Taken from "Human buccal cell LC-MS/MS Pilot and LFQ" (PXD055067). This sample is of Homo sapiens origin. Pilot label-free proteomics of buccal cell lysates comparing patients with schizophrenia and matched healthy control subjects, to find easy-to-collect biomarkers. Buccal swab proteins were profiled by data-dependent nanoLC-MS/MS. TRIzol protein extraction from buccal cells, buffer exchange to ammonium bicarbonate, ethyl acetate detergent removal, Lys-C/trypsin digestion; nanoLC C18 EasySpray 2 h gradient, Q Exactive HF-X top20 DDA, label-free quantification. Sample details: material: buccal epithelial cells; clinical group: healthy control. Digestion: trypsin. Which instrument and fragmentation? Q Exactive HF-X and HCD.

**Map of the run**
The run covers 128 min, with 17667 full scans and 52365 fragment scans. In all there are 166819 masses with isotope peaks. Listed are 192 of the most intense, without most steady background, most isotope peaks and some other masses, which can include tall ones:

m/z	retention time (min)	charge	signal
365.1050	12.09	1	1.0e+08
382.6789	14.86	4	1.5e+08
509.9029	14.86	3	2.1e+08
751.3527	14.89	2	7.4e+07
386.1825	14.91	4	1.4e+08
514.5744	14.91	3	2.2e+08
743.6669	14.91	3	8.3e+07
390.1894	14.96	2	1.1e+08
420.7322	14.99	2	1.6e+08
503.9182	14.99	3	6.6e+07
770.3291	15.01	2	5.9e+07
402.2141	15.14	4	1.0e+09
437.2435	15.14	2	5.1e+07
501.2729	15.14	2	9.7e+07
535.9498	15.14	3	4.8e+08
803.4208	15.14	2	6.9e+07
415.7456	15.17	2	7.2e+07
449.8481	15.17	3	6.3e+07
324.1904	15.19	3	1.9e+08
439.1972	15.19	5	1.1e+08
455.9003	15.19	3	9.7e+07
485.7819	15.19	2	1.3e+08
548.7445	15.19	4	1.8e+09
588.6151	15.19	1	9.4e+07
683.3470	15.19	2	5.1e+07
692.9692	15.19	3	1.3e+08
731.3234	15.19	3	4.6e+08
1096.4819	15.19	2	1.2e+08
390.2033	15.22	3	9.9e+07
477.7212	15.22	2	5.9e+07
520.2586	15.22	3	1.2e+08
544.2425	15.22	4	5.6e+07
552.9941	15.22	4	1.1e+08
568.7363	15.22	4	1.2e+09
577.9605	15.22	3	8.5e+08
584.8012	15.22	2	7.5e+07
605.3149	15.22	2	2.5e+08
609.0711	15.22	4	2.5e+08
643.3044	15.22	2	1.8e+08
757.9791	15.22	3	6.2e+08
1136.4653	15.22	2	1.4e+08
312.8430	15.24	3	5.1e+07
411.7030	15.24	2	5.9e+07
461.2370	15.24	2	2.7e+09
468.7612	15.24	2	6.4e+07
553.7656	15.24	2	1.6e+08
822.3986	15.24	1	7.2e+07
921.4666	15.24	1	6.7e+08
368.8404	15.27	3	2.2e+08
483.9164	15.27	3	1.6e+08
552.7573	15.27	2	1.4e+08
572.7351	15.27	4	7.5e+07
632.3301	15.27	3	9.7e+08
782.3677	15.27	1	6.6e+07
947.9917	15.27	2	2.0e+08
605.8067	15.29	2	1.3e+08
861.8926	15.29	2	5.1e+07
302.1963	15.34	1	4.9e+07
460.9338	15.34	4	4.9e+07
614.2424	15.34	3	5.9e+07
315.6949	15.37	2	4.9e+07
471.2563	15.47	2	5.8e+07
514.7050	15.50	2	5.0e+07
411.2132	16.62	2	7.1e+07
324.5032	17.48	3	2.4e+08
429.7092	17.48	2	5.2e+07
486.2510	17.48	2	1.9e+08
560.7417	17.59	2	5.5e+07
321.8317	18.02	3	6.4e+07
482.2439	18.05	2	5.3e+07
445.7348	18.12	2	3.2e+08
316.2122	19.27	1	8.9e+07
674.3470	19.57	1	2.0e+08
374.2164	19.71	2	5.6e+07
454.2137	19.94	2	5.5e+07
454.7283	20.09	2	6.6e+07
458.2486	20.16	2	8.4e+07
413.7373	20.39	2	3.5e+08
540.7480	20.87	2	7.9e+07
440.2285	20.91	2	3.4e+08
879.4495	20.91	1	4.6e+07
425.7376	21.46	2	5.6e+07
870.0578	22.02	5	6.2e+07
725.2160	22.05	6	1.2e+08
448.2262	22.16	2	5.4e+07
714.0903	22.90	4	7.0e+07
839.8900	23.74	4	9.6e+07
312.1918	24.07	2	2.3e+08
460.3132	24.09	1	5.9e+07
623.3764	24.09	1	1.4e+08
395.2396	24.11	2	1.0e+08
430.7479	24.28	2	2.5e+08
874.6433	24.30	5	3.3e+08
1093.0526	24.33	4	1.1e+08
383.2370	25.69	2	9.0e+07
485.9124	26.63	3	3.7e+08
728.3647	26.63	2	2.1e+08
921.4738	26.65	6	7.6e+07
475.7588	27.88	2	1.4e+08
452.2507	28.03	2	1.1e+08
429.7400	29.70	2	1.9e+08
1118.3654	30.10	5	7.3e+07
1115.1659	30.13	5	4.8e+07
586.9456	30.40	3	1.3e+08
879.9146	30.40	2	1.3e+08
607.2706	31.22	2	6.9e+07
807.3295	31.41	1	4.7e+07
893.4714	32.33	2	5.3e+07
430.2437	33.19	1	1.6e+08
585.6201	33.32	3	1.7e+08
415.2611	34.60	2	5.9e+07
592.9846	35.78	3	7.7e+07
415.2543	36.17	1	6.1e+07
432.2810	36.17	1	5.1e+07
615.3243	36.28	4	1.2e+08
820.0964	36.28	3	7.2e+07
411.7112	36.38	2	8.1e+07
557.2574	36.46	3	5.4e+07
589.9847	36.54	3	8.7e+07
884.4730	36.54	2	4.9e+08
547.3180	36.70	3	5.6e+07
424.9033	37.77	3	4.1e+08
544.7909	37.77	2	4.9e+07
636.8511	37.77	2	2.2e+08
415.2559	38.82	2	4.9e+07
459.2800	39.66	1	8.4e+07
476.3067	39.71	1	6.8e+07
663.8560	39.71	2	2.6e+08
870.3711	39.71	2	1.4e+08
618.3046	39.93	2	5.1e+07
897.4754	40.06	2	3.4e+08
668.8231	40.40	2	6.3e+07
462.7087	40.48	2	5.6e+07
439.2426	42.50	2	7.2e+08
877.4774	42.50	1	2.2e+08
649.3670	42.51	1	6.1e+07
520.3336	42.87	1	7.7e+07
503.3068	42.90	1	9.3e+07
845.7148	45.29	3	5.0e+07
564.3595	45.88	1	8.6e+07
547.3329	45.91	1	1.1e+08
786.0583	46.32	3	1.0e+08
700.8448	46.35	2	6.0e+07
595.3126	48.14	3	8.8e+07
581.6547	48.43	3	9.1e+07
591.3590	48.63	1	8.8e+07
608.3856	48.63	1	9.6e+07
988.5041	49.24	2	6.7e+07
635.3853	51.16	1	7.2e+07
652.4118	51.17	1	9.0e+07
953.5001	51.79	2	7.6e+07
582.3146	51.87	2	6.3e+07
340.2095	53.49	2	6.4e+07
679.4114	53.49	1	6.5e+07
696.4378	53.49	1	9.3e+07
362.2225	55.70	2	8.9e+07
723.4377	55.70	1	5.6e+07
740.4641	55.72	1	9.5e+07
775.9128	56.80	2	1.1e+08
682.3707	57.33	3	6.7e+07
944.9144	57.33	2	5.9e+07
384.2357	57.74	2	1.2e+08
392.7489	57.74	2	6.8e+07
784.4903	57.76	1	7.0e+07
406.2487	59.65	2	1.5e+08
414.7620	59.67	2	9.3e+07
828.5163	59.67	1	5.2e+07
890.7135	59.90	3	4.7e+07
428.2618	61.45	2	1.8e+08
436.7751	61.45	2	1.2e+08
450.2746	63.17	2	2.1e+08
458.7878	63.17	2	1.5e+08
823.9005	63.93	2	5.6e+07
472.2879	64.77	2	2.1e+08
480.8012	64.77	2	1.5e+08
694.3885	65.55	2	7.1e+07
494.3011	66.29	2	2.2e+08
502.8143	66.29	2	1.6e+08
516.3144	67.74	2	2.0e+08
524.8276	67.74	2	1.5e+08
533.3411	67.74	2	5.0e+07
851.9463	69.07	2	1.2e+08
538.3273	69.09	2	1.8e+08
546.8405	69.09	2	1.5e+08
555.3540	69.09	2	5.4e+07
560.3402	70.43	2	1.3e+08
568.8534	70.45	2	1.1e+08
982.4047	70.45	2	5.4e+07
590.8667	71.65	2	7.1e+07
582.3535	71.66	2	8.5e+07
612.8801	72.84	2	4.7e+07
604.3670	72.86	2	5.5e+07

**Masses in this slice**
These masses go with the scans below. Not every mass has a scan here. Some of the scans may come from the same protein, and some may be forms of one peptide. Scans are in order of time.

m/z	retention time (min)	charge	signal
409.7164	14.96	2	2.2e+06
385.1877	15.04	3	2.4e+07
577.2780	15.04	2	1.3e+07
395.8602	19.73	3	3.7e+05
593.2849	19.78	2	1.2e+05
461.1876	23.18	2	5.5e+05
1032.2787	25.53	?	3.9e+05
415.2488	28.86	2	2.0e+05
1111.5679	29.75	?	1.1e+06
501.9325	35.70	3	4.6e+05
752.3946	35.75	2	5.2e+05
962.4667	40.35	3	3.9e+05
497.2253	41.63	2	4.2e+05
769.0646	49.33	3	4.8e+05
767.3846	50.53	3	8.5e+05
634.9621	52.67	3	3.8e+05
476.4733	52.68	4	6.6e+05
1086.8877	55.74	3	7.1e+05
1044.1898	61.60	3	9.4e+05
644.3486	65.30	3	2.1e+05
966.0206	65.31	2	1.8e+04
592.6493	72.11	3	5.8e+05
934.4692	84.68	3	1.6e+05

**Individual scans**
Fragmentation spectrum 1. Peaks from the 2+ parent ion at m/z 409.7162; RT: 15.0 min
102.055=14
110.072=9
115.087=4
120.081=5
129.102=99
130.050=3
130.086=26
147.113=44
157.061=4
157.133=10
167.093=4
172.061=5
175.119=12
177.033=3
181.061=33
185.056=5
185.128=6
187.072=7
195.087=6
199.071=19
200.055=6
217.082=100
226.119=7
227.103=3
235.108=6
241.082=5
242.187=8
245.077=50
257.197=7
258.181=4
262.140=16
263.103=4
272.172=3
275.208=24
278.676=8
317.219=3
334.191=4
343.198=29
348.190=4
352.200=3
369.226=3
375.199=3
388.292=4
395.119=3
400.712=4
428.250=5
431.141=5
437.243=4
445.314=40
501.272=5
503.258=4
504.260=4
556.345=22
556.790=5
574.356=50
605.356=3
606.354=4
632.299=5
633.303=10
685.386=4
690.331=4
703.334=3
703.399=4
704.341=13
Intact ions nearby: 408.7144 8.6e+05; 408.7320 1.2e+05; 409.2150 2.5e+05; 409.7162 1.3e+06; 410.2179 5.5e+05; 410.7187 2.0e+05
Peak annotations: y1 (147.113), y3 (388.292), y4 (445.314), y5 (574.356), y6 (703.399), y6++ (352.200), b2 (245.077), b4 (431.141), y1-H2O (129.102), y1-NH3 (130.086), y2-H2O (242.187), y5-H2O (556.345), y5-H2O++ (278.676), y6-H2O (685.386), y6-H2O++ (343.198), a2 (217.082), parent-H2O++ (400.712), int(EG) (187.072), int(EGKL) (428.250), Imm-E (102.055)
Sequence: DEEGKLK (prob. 0.35); or DEEGKIK (prob. 0.35); or DEEGLKK (prob. 0.20)
Protein: Serine/threonine-protein phosphatase 2A 55 kDa regulatory subunit B gamma isoform (PPP2R2C, Q9Y2T4) (or a close relative), if the peptide is right

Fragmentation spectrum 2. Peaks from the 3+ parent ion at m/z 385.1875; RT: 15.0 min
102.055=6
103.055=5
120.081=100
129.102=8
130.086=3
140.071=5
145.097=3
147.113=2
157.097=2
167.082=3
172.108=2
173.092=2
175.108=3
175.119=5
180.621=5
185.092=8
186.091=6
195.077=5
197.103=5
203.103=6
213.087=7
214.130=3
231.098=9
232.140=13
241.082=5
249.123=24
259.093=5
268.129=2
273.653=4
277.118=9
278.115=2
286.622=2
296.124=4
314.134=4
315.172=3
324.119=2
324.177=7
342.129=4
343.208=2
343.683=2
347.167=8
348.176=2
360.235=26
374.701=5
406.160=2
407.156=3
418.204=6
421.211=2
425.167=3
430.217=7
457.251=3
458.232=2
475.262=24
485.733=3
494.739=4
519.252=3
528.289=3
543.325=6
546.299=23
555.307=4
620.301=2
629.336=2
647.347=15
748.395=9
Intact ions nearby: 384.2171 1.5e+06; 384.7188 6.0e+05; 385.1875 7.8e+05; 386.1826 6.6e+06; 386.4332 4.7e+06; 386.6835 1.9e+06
Peak annotations: y1 (147.113), y3 (360.235), y3++ (180.621), y4 (475.262), y5 (546.299), y5++ (273.653), y6 (647.347), y6++ (324.177), y7 (748.395), y7++ (374.701), b2 (277.118), b3 (406.160), y1-H2O (129.102), y1-NH3 (130.086), y3-NH3 (343.208), y3-NH3++ (172.108), y4-H2O (457.251), y4-NH3 (458.232), y5-H2O (528.289), y6-H2O (629.336), y6-H2O++ (315.172), y8-H2O++ (430.217), y9-H2O++ (494.739), a2 (249.123), int(TA-CO) (145.097), int(TA) (173.092), int(TT-CO) (175.108), int(TT-H2O) (185.092), int(TT) (203.103), int(ET-H2O) (213.087), int(GR) (214.130), int(ET) (231.098), int(EE-H2O) (241.082), int(EE) (259.093), Imm-E (102.055), Imm-F (120.081)
Sequence: FEETTADGRK (prob. 0.99)
Protein: Fatty acid-binding protein 5 (FABP5, Q01469)

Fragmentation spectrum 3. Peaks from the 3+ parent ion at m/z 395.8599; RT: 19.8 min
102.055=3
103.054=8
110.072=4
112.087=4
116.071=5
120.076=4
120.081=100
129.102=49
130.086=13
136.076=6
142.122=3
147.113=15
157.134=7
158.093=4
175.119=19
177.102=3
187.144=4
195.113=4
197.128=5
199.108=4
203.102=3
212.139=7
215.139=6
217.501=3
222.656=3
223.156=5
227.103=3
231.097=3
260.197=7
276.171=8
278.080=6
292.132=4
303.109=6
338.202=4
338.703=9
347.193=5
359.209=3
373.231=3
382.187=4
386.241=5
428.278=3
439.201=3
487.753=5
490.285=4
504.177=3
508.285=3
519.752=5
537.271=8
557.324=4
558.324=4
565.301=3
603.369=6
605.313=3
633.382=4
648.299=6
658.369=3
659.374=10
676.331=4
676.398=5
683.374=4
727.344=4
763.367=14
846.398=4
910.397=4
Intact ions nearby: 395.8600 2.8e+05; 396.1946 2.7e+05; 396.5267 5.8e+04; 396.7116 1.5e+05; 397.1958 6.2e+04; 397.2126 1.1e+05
Peak annotations: y1 (147.113), y2 (260.197), y4 (537.271), y6 (763.367), y6++ (382.187), y7 (910.397), y8++ (519.752), b2 (276.171), y1-H2O (129.102), y1-NH3 (130.086), y5-H2O (648.299), y7-CH4SO (846.398), y8-CH4SO++ (487.753), b3-CH4SO (359.209), b3-H2O++ (203.102), int(PEM[Dioxidation]N) (504.177), Imm-E (102.055), Imm-F (120.081)
Sequence: FKM[Oxidation]PEM[Dioxidation]NIK (prob. 0.90)
Protein: Neuroblast differentiation-associated protein AHNAK (AHNAK, Q09666)

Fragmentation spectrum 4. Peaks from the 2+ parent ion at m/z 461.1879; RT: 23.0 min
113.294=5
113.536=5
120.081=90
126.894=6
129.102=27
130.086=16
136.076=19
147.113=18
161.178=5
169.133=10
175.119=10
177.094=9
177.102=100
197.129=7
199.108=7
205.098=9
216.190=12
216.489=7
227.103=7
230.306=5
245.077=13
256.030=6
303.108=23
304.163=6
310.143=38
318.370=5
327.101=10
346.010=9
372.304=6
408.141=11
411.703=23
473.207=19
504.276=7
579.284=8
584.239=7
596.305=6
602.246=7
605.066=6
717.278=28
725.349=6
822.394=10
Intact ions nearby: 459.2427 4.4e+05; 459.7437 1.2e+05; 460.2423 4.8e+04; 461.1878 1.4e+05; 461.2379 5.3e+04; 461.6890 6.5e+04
Peak annotations: y1 (147.113), y2 (310.143), y3 (473.207), y4 (602.246), y5 (717.278), b2 (205.098), y1-H2O (129.102), y1-NH3 (130.086), y4-H2O (584.239), a2 (177.102), int(DE) (245.077), int(YM[Dioxidation]) (327.101), int(DEY) (408.141), Imm-F (120.081), Imm-Y (136.076)
Sequence: GFDEYM[Dioxidation]K (prob. 0.90)
Protein: Fatty acid-binding protein 5 (FABP5, Q01469)

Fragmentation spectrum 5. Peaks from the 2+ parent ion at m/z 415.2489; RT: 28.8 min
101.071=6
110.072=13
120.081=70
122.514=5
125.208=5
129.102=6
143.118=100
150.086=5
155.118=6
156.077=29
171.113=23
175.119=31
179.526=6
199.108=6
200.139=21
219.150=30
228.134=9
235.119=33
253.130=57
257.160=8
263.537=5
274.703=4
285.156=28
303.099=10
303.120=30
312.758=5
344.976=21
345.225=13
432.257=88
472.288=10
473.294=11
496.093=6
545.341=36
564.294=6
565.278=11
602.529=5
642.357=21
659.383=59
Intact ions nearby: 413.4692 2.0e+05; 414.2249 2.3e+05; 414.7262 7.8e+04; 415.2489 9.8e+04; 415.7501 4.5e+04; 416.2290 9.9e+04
Peak annotations: y1 (175.119), y3 (345.225), y4 (432.257), y5 (545.341), y6 (659.383), b2 (171.113), b3 (285.156), y6-NH3 (642.357), a2 (143.118), a3 (257.160), int(LN-CO) (200.139), int(LN) (228.134)
Sequence: GLNISAVR (prob. 0.98)
Protein: Eukaryotic translation initiation factor 4B (EIF4B, P23588)

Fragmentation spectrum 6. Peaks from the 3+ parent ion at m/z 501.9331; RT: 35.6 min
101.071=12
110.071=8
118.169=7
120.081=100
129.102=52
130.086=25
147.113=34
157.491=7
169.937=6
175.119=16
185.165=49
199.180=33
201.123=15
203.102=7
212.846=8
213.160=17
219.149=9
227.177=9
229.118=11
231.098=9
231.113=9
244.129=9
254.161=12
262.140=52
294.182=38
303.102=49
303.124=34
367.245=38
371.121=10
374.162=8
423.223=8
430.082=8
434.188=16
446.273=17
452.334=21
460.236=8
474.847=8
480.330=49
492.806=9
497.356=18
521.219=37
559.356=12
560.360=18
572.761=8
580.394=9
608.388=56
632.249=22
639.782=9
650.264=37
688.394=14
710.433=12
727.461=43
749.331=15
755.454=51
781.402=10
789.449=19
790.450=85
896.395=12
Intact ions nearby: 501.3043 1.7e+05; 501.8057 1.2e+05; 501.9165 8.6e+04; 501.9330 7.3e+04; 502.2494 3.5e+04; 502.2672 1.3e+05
Peak annotations: y1 (147.113), y2 (262.140), y4 (434.188), y5 (521.219), y6 (650.264), y7 (749.331), y8 (896.395), b2 (254.161), b3 (367.245), b4 (480.330), b5 (608.388), b6 (755.454), y1-H2O (129.102), y1-NH3 (130.086), y2-H2O (244.129), y6-H2O (632.249), b3-H2O++ (175.119), a4 (452.334), a5 (580.394), a6 (727.461), int(II-CO) (199.180), int(VE-CO) (201.123), int(II) (227.177), int(VE) (229.118), Imm-Q (101.071), Imm-F (120.081)
Sequence: RPIIQFVESGDDK (prob. 0.99)
Protein: Tripartite motif-containing protein 29 (TRIM29, Q14134)
Apparently also in the isolation window: VLTEIIASR/2 at m/z 501.30, with b2 (213.160), y4 (446.273), y5 (559.356), y6 (688.394), y7 (789.449)

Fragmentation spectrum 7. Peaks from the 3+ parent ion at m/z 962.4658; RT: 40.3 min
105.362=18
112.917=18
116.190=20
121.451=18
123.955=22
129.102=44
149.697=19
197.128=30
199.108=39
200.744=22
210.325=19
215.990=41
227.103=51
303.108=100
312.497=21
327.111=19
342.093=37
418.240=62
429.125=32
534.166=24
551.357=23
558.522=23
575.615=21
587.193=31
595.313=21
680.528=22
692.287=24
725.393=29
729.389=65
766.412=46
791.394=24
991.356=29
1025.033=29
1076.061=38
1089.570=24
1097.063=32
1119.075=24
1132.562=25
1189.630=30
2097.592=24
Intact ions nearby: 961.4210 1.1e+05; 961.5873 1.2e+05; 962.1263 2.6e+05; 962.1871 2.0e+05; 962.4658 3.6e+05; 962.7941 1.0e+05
Peak annotations: y4 (418.240), y7 (729.389), y12 (1189.630), y12++ (595.313), y16++ (766.412), b5 (534.166), b3-H2O (342.093), b4-H2O (429.125), b6-H2O (587.193)
Sequence: EDDSSASTSQSTRAASIFGGAKPVDTAAR with an M+2 precursor (prob. 0.55); or none of these (prob. 0.45)
Protein: Eukaryotic translation initiation factor 4B (EIF4B, P23588), if the peptide is right

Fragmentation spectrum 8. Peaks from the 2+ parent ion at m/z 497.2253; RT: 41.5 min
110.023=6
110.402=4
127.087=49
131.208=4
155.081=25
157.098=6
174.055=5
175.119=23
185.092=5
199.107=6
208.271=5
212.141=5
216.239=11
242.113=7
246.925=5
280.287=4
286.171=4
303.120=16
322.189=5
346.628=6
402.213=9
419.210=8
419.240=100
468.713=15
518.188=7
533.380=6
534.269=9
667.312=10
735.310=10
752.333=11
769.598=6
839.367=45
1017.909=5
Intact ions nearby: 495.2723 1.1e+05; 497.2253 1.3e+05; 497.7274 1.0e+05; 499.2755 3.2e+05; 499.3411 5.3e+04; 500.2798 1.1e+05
Peak annotations: y1 (175.119), y2 (322.189), y3 (419.240), y4 (534.269), y5 (752.333), y6 (839.367), y7++ (468.713), b2 (155.081), b3 (242.113), y3-NH3 (402.213), y5-NH3 (735.310), a2 (127.087), int(PS-CO) (157.098), int(PS) (185.092), int(PSW[Dioxidation]D) (518.188)
Sequence: GPSW[Dioxidation]DPFR (prob. 0.90)
Protein: Heat shock protein beta-1 (HSPB1, P04792)

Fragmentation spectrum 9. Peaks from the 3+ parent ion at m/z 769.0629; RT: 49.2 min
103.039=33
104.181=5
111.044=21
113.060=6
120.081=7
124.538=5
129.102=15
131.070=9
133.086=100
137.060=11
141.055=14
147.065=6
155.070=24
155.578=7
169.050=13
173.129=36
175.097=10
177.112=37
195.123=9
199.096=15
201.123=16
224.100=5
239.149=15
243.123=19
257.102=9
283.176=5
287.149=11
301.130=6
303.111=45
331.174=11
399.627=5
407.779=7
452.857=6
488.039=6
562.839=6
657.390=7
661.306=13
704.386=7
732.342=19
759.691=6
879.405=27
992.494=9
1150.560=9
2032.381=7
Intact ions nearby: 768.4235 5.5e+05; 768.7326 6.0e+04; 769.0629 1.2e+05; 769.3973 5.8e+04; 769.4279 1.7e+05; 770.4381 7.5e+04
Peak annotations: y5 (661.306), y6 (732.342), y7 (879.405), y8 (992.494), y10 (1150.560), b2 (201.123), b7 (657.390), b15-NH3++ (704.386), a2 (173.129), int(KPG) (283.176), Imm-F (120.081)
Sequence: SLGSALKPGEGRSALFAGNEWR with an M+2 precursor (prob. 0.90)
Protein: Tripartite motif-containing protein 29 (TRIM29, Q14134)

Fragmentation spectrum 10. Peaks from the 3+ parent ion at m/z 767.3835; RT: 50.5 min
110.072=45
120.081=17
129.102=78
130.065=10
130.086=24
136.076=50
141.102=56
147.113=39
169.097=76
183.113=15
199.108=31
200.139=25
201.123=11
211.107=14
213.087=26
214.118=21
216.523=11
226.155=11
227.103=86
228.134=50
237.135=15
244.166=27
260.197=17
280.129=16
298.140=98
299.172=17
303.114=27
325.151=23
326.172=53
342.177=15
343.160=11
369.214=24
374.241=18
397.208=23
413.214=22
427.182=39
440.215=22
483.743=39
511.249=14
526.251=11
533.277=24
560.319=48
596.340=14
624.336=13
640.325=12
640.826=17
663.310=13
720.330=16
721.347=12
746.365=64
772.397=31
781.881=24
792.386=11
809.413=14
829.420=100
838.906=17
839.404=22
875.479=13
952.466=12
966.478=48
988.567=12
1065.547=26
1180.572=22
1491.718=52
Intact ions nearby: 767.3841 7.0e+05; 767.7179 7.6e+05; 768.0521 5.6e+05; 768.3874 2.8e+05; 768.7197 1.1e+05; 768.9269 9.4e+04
Peak annotations: y1 (147.113), y2 (260.197), y3 (374.241), y4 (560.319), y6 (772.397), y7 (829.420), y8 (966.478), y8++ (483.743), y9 (1065.547), y9++ (533.277), y10 (1180.572), y11++ (640.325), y13 (1491.718), y13++ (746.365), y14++ (781.881), y15++ (838.906), y17++ (952.466), b2 (169.097), b3 (298.140), b4 (397.208), b5 (511.249), b6 (624.336), b8 (809.413), y1-H2O (129.102), y1-NH3 (130.086), b3-H2O (280.129), b7-NH3 (721.347), b8-NH3 (792.386), a2 (141.102), a4 (369.214), a6 (596.340), int(PE-CO) (199.108), int(NL-CO) (200.139), int(PD) (213.087), int(VN) (214.118), int(PE) (227.103), int(NL) (228.134), int(VH) (237.135), int(LNA) (299.172), int(EVN-H2O) (325.151), int(PEV) (326.172), int(NLN) (342.177), int(EVN) (343.160), int(NLNA) (413.214), int(PDVD) (427.182), int(PEVN) (440.215), int(PDVDV) (526.251), int(PDVDVH) (663.310), Imm-H (110.072), y11++ isotope (640.826), y15++ isotope (839.404)
Sequence: APEVNLNAPDVDVHGPDWNLK (prob. 0.99)
Protein: Neuroblast differentiation-associated protein AHNAK (AHNAK, Q09666)

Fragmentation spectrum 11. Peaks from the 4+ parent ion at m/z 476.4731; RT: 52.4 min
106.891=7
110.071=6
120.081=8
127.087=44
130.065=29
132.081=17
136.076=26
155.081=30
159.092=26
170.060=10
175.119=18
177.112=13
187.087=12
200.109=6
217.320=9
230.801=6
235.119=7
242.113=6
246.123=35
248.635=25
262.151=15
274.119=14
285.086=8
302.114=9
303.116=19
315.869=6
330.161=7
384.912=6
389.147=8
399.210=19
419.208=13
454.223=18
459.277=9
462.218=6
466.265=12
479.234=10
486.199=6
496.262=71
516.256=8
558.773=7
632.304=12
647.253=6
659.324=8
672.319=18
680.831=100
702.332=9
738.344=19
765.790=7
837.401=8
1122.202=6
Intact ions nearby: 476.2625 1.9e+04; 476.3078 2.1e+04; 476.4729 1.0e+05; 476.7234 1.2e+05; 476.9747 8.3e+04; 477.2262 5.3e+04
Compared with scan 8, the neutral mass is about 909.43 Da heavier. The peaks in common include that scan's b2, b3 and y1.
Peak annotations: y1 (175.119), y2 (262.151), y3 (399.210), y3++ (200.109), y4 (496.262), y4++ (248.635), y5 (659.324), y8++ (558.773), y9++ (632.304), y10++ (680.831), y10+++ (454.223), y11++ (738.344), y14++++ (462.218), b2 (155.081), b3 (242.113), y4-NH3 (479.234), y10-NH3++ (672.319), a2 (127.087), int(PH) (235.119), int(SW-CO) (246.123), int(SW) (274.119), int(WD) (302.114), int(SWD) (389.147), int(PSWD) (486.199), int(DPFR) (516.256), int(PFRDW) (702.332), Imm-H (110.071), Imm-F (120.081), Imm-Y (136.076), Imm-W (159.092)
Sequence: GPSWDPFRDWYPHSR (prob. 0.99)
Protein: Heat shock protein beta-1 (HSPB1, P04792)

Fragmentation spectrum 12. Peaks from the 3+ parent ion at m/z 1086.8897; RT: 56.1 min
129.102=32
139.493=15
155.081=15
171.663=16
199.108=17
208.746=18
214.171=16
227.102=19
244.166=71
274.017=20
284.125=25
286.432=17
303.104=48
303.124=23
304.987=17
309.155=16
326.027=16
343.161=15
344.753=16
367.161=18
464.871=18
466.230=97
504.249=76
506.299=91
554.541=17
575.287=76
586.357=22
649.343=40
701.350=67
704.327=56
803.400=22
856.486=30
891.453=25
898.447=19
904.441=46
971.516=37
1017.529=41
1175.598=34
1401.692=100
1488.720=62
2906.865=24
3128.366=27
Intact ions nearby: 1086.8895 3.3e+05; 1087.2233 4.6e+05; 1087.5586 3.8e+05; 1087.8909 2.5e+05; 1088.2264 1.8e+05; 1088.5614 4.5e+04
Peak annotations: y2 (244.166), y4 (504.249), y5 (575.287), y6 (704.327), y7 (803.400), y8 (904.441), y9 (1017.529), y11 (1175.598), y13 (1401.692), y13++ (701.350), y14 (1488.720), b4 (506.299), b8 (856.486), b9 (971.516), b12++ (649.343), y1-H2O (129.102), int(PG) (155.081), int(PT) (199.108), int(PE) (227.102), int(PEG) (284.125), int(PPGVD) (466.230)
Sequence: KYTLPPGVDPTQVSSSLSPEGTLTVEAP[Oxidation]M[Oxidation]PK (prob. 0.40); or none of these (prob. 0.60)
Protein: Heat shock protein beta-1 (HSPB1, P04792), if the peptide is right

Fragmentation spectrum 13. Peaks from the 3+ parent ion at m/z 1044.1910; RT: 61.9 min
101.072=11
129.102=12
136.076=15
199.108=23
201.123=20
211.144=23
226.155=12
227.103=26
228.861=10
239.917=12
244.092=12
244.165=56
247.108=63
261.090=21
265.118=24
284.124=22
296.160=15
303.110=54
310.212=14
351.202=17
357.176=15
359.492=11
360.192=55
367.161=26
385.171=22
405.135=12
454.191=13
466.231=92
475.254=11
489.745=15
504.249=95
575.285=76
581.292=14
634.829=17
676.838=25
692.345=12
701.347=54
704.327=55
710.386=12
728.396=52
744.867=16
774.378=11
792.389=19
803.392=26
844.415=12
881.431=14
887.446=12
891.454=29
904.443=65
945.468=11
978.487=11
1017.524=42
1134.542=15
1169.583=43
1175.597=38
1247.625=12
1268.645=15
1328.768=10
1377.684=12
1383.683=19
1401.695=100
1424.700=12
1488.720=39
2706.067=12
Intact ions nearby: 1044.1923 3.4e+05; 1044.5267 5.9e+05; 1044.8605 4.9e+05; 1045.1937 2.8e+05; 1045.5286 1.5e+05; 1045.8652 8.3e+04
Peak annotations: y2 (244.165), y4 (504.249), y5 (575.285), y6 (704.327), y7 (803.392), y8 (904.443), y9 (1017.524), y11 (1175.597), y13 (1401.695), y13++ (701.347), y14 (1488.720), y14++ (744.867), b2 (265.118), b4 (475.254), b7 (728.396), b11 (1169.583), b12 (1268.645), y1-H2O (129.102), y2-H2O (226.155), y13-H2O (1383.683), y13-H2O++ (692.345), b2-H2O (247.108), b3-H2O (360.192), b7-H2O (710.386), b14-H2O (1424.700), int(PT) (199.108), int(SL) (201.123), int(LP) (211.144), int(PE) (227.103), int(P[Oxidation]M[Oxidation]) (261.090), int(PEG) (284.124), int(PPGV) (351.202), int(PEGT) (385.171), int(PPGVD) (466.231), Imm-Q (101.072), Imm-Y (136.076)
Sequence: YTLPPGVDPTQVSSSLSPEGTLTVEAP[Oxidation]M[Oxidation]PK (prob. 0.90)
Protein: Heat shock protein beta-1 (HSPB1, P04792)

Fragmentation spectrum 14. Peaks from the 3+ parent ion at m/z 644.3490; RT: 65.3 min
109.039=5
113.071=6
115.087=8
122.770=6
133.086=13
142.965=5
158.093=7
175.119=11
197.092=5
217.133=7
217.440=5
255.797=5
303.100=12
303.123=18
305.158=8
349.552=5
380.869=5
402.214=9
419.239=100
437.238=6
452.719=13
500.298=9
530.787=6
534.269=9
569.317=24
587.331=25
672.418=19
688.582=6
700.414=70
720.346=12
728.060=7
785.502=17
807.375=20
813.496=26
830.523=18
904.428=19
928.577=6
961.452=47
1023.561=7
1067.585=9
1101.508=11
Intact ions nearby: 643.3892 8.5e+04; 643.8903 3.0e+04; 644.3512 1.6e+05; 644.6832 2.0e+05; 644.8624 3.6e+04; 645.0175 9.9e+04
Peak annotations: y1 (175.119), y3 (419.239), y4 (534.269), y5 (720.346), y6 (807.375), y7 (904.428), y7++ (452.719), y8 (961.452), b4 (500.298), b5 (587.331), b6 (700.414), b7 (813.496), y1-NH3 (158.093), y2-NH3 (305.158), y3-NH3 (402.214), b5-H2O (569.317), a6 (672.418), a7 (785.502)
Sequence: RVPFSLLRGPSWDPFR with an M+1 precursor (prob. 0.90)
Protein: Heat shock protein beta-1 (HSPB1, P04792)

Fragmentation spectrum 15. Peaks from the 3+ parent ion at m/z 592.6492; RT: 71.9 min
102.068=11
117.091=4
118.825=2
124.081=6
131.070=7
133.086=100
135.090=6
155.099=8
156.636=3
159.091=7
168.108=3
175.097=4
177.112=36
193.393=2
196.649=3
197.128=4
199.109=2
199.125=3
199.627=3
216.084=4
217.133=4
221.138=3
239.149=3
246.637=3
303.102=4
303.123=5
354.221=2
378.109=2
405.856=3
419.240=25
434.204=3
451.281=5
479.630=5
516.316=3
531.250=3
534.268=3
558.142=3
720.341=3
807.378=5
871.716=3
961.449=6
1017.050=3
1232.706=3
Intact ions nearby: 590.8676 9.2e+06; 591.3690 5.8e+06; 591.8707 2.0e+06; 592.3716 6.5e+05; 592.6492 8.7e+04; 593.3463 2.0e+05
Peak annotations: y3 (419.240), y4 (534.268), y5 (720.341), y6 (807.378), y8 (961.449), b2 (197.128), Imm-W (159.091)
Sequence: VPFSLLRGPSWDPFR with an M+2 precursor (prob. 0.85); or none of these (prob. 0.15)
Protein: Heat shock protein beta-1 (HSPB1, P04792)

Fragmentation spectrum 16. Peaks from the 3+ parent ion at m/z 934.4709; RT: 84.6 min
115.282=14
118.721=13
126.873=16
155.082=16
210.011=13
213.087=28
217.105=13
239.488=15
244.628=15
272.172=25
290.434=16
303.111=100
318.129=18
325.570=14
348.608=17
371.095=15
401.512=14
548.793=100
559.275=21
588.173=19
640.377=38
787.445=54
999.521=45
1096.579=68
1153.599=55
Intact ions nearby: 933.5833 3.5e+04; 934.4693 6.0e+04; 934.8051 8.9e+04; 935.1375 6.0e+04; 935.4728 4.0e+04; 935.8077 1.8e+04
Peak annotations: y2 (272.172), y6 (640.377), y7 (787.445), y9 (999.521), y10 (1096.579), y10++ (548.793), y11 (1153.599), b3 (318.129), b5 (559.275), int(GP) (155.082), int(PD) (213.087)
Sequence: TDTLQIEDFLEETLGPPDFPSLAPR (prob. 0.90)
Protein: Chloride intracellular channel protein 3 (CLIC3, O95833)

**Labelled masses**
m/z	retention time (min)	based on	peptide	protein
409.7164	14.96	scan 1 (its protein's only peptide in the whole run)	DEEGKLK (only a guess)	PPP2R2C (or a close relative), if the peptide is right (rests on one peptide)
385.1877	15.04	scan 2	FEETTADGRK	FABP5
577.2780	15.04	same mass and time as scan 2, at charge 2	FEETTADGRK	FABP5
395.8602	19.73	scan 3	FKM[Oxidation]PEM[Dioxidation]NIK	AHNAK
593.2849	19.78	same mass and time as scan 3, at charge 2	FKM[Oxidation]PEM[Dioxidation]NIK	AHNAK
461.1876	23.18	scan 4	GFDEYM[Dioxidation]K	FABP5
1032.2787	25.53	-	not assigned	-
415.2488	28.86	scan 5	GLNISAVR	EIF4B
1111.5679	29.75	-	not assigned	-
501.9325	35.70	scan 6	RPIIQFVESGDDK	TRIM29
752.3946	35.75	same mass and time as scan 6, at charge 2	RPIIQFVESGDDK	TRIM29
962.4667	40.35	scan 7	EDDSSASTSQSTRAASIFGGAKPVDTAAR with an M+2 precursor (uncertain)	EIF4B, if the peptide is right
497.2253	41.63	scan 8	GPSW[Dioxidation]DPFR	HSPB1
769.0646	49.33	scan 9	SLGSALKPGEGRSALFAGNEWR with an M+2 precursor	TRIM29
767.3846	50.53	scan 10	APEVNLNAPDVDVHGPDWNLK	AHNAK
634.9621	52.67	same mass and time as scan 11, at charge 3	GPSWDPFRDWYPHSR	HSPB1
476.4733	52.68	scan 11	GPSWDPFRDWYPHSR	HSPB1
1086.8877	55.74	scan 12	KYTLPPGVDPTQVSSSLSPEGTLTVEAP[Oxidation]M[Oxidation]PK (only a guess)	HSPB1, if the peptide is right
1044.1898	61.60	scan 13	YTLPPGVDPTQVSSSLSPEGTLTVEAP[Oxidation]M[Oxidation]PK	HSPB1
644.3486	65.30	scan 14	RVPFSLLRGPSWDPFR with an M+1 precursor	HSPB1
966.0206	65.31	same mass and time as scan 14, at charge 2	RVPFSLLRGPSWDPFR with an M+1 precursor	HSPB1
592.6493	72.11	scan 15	VPFSLLRGPSWDPFR with an M+2 precursor	HSPB1
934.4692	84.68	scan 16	TDTLQIEDFLEETLGPPDFPSLAPR	CLIC3

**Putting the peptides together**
- Scans 2 and 4: 2 peptides of Fatty acid-binding protein 5 (FABP5, Q01469). These scans cover residues 18-24 and 73-82 of its 135 residues.
- Scans 3 and 10: 2 peptides of Neuroblast differentiation-associated protein AHNAK (AHNAK, Q09666). These scans cover residues 806-814 and 3453-3473 of its 5890 residues.
- Scans 6 and 9: 2 peptides of Tripartite motif-containing protein 29 (TRIM29, Q14134). These scans cover residues 55-89 of its 588 residues.
- Scans 8, 11, 13, 14 and 15: 5 peptides of Heat shock protein beta-1 (HSPB1, P04792). These scans cover residues 5-27 and 142-171 of its 205 residues. Scan 12 may belong here too.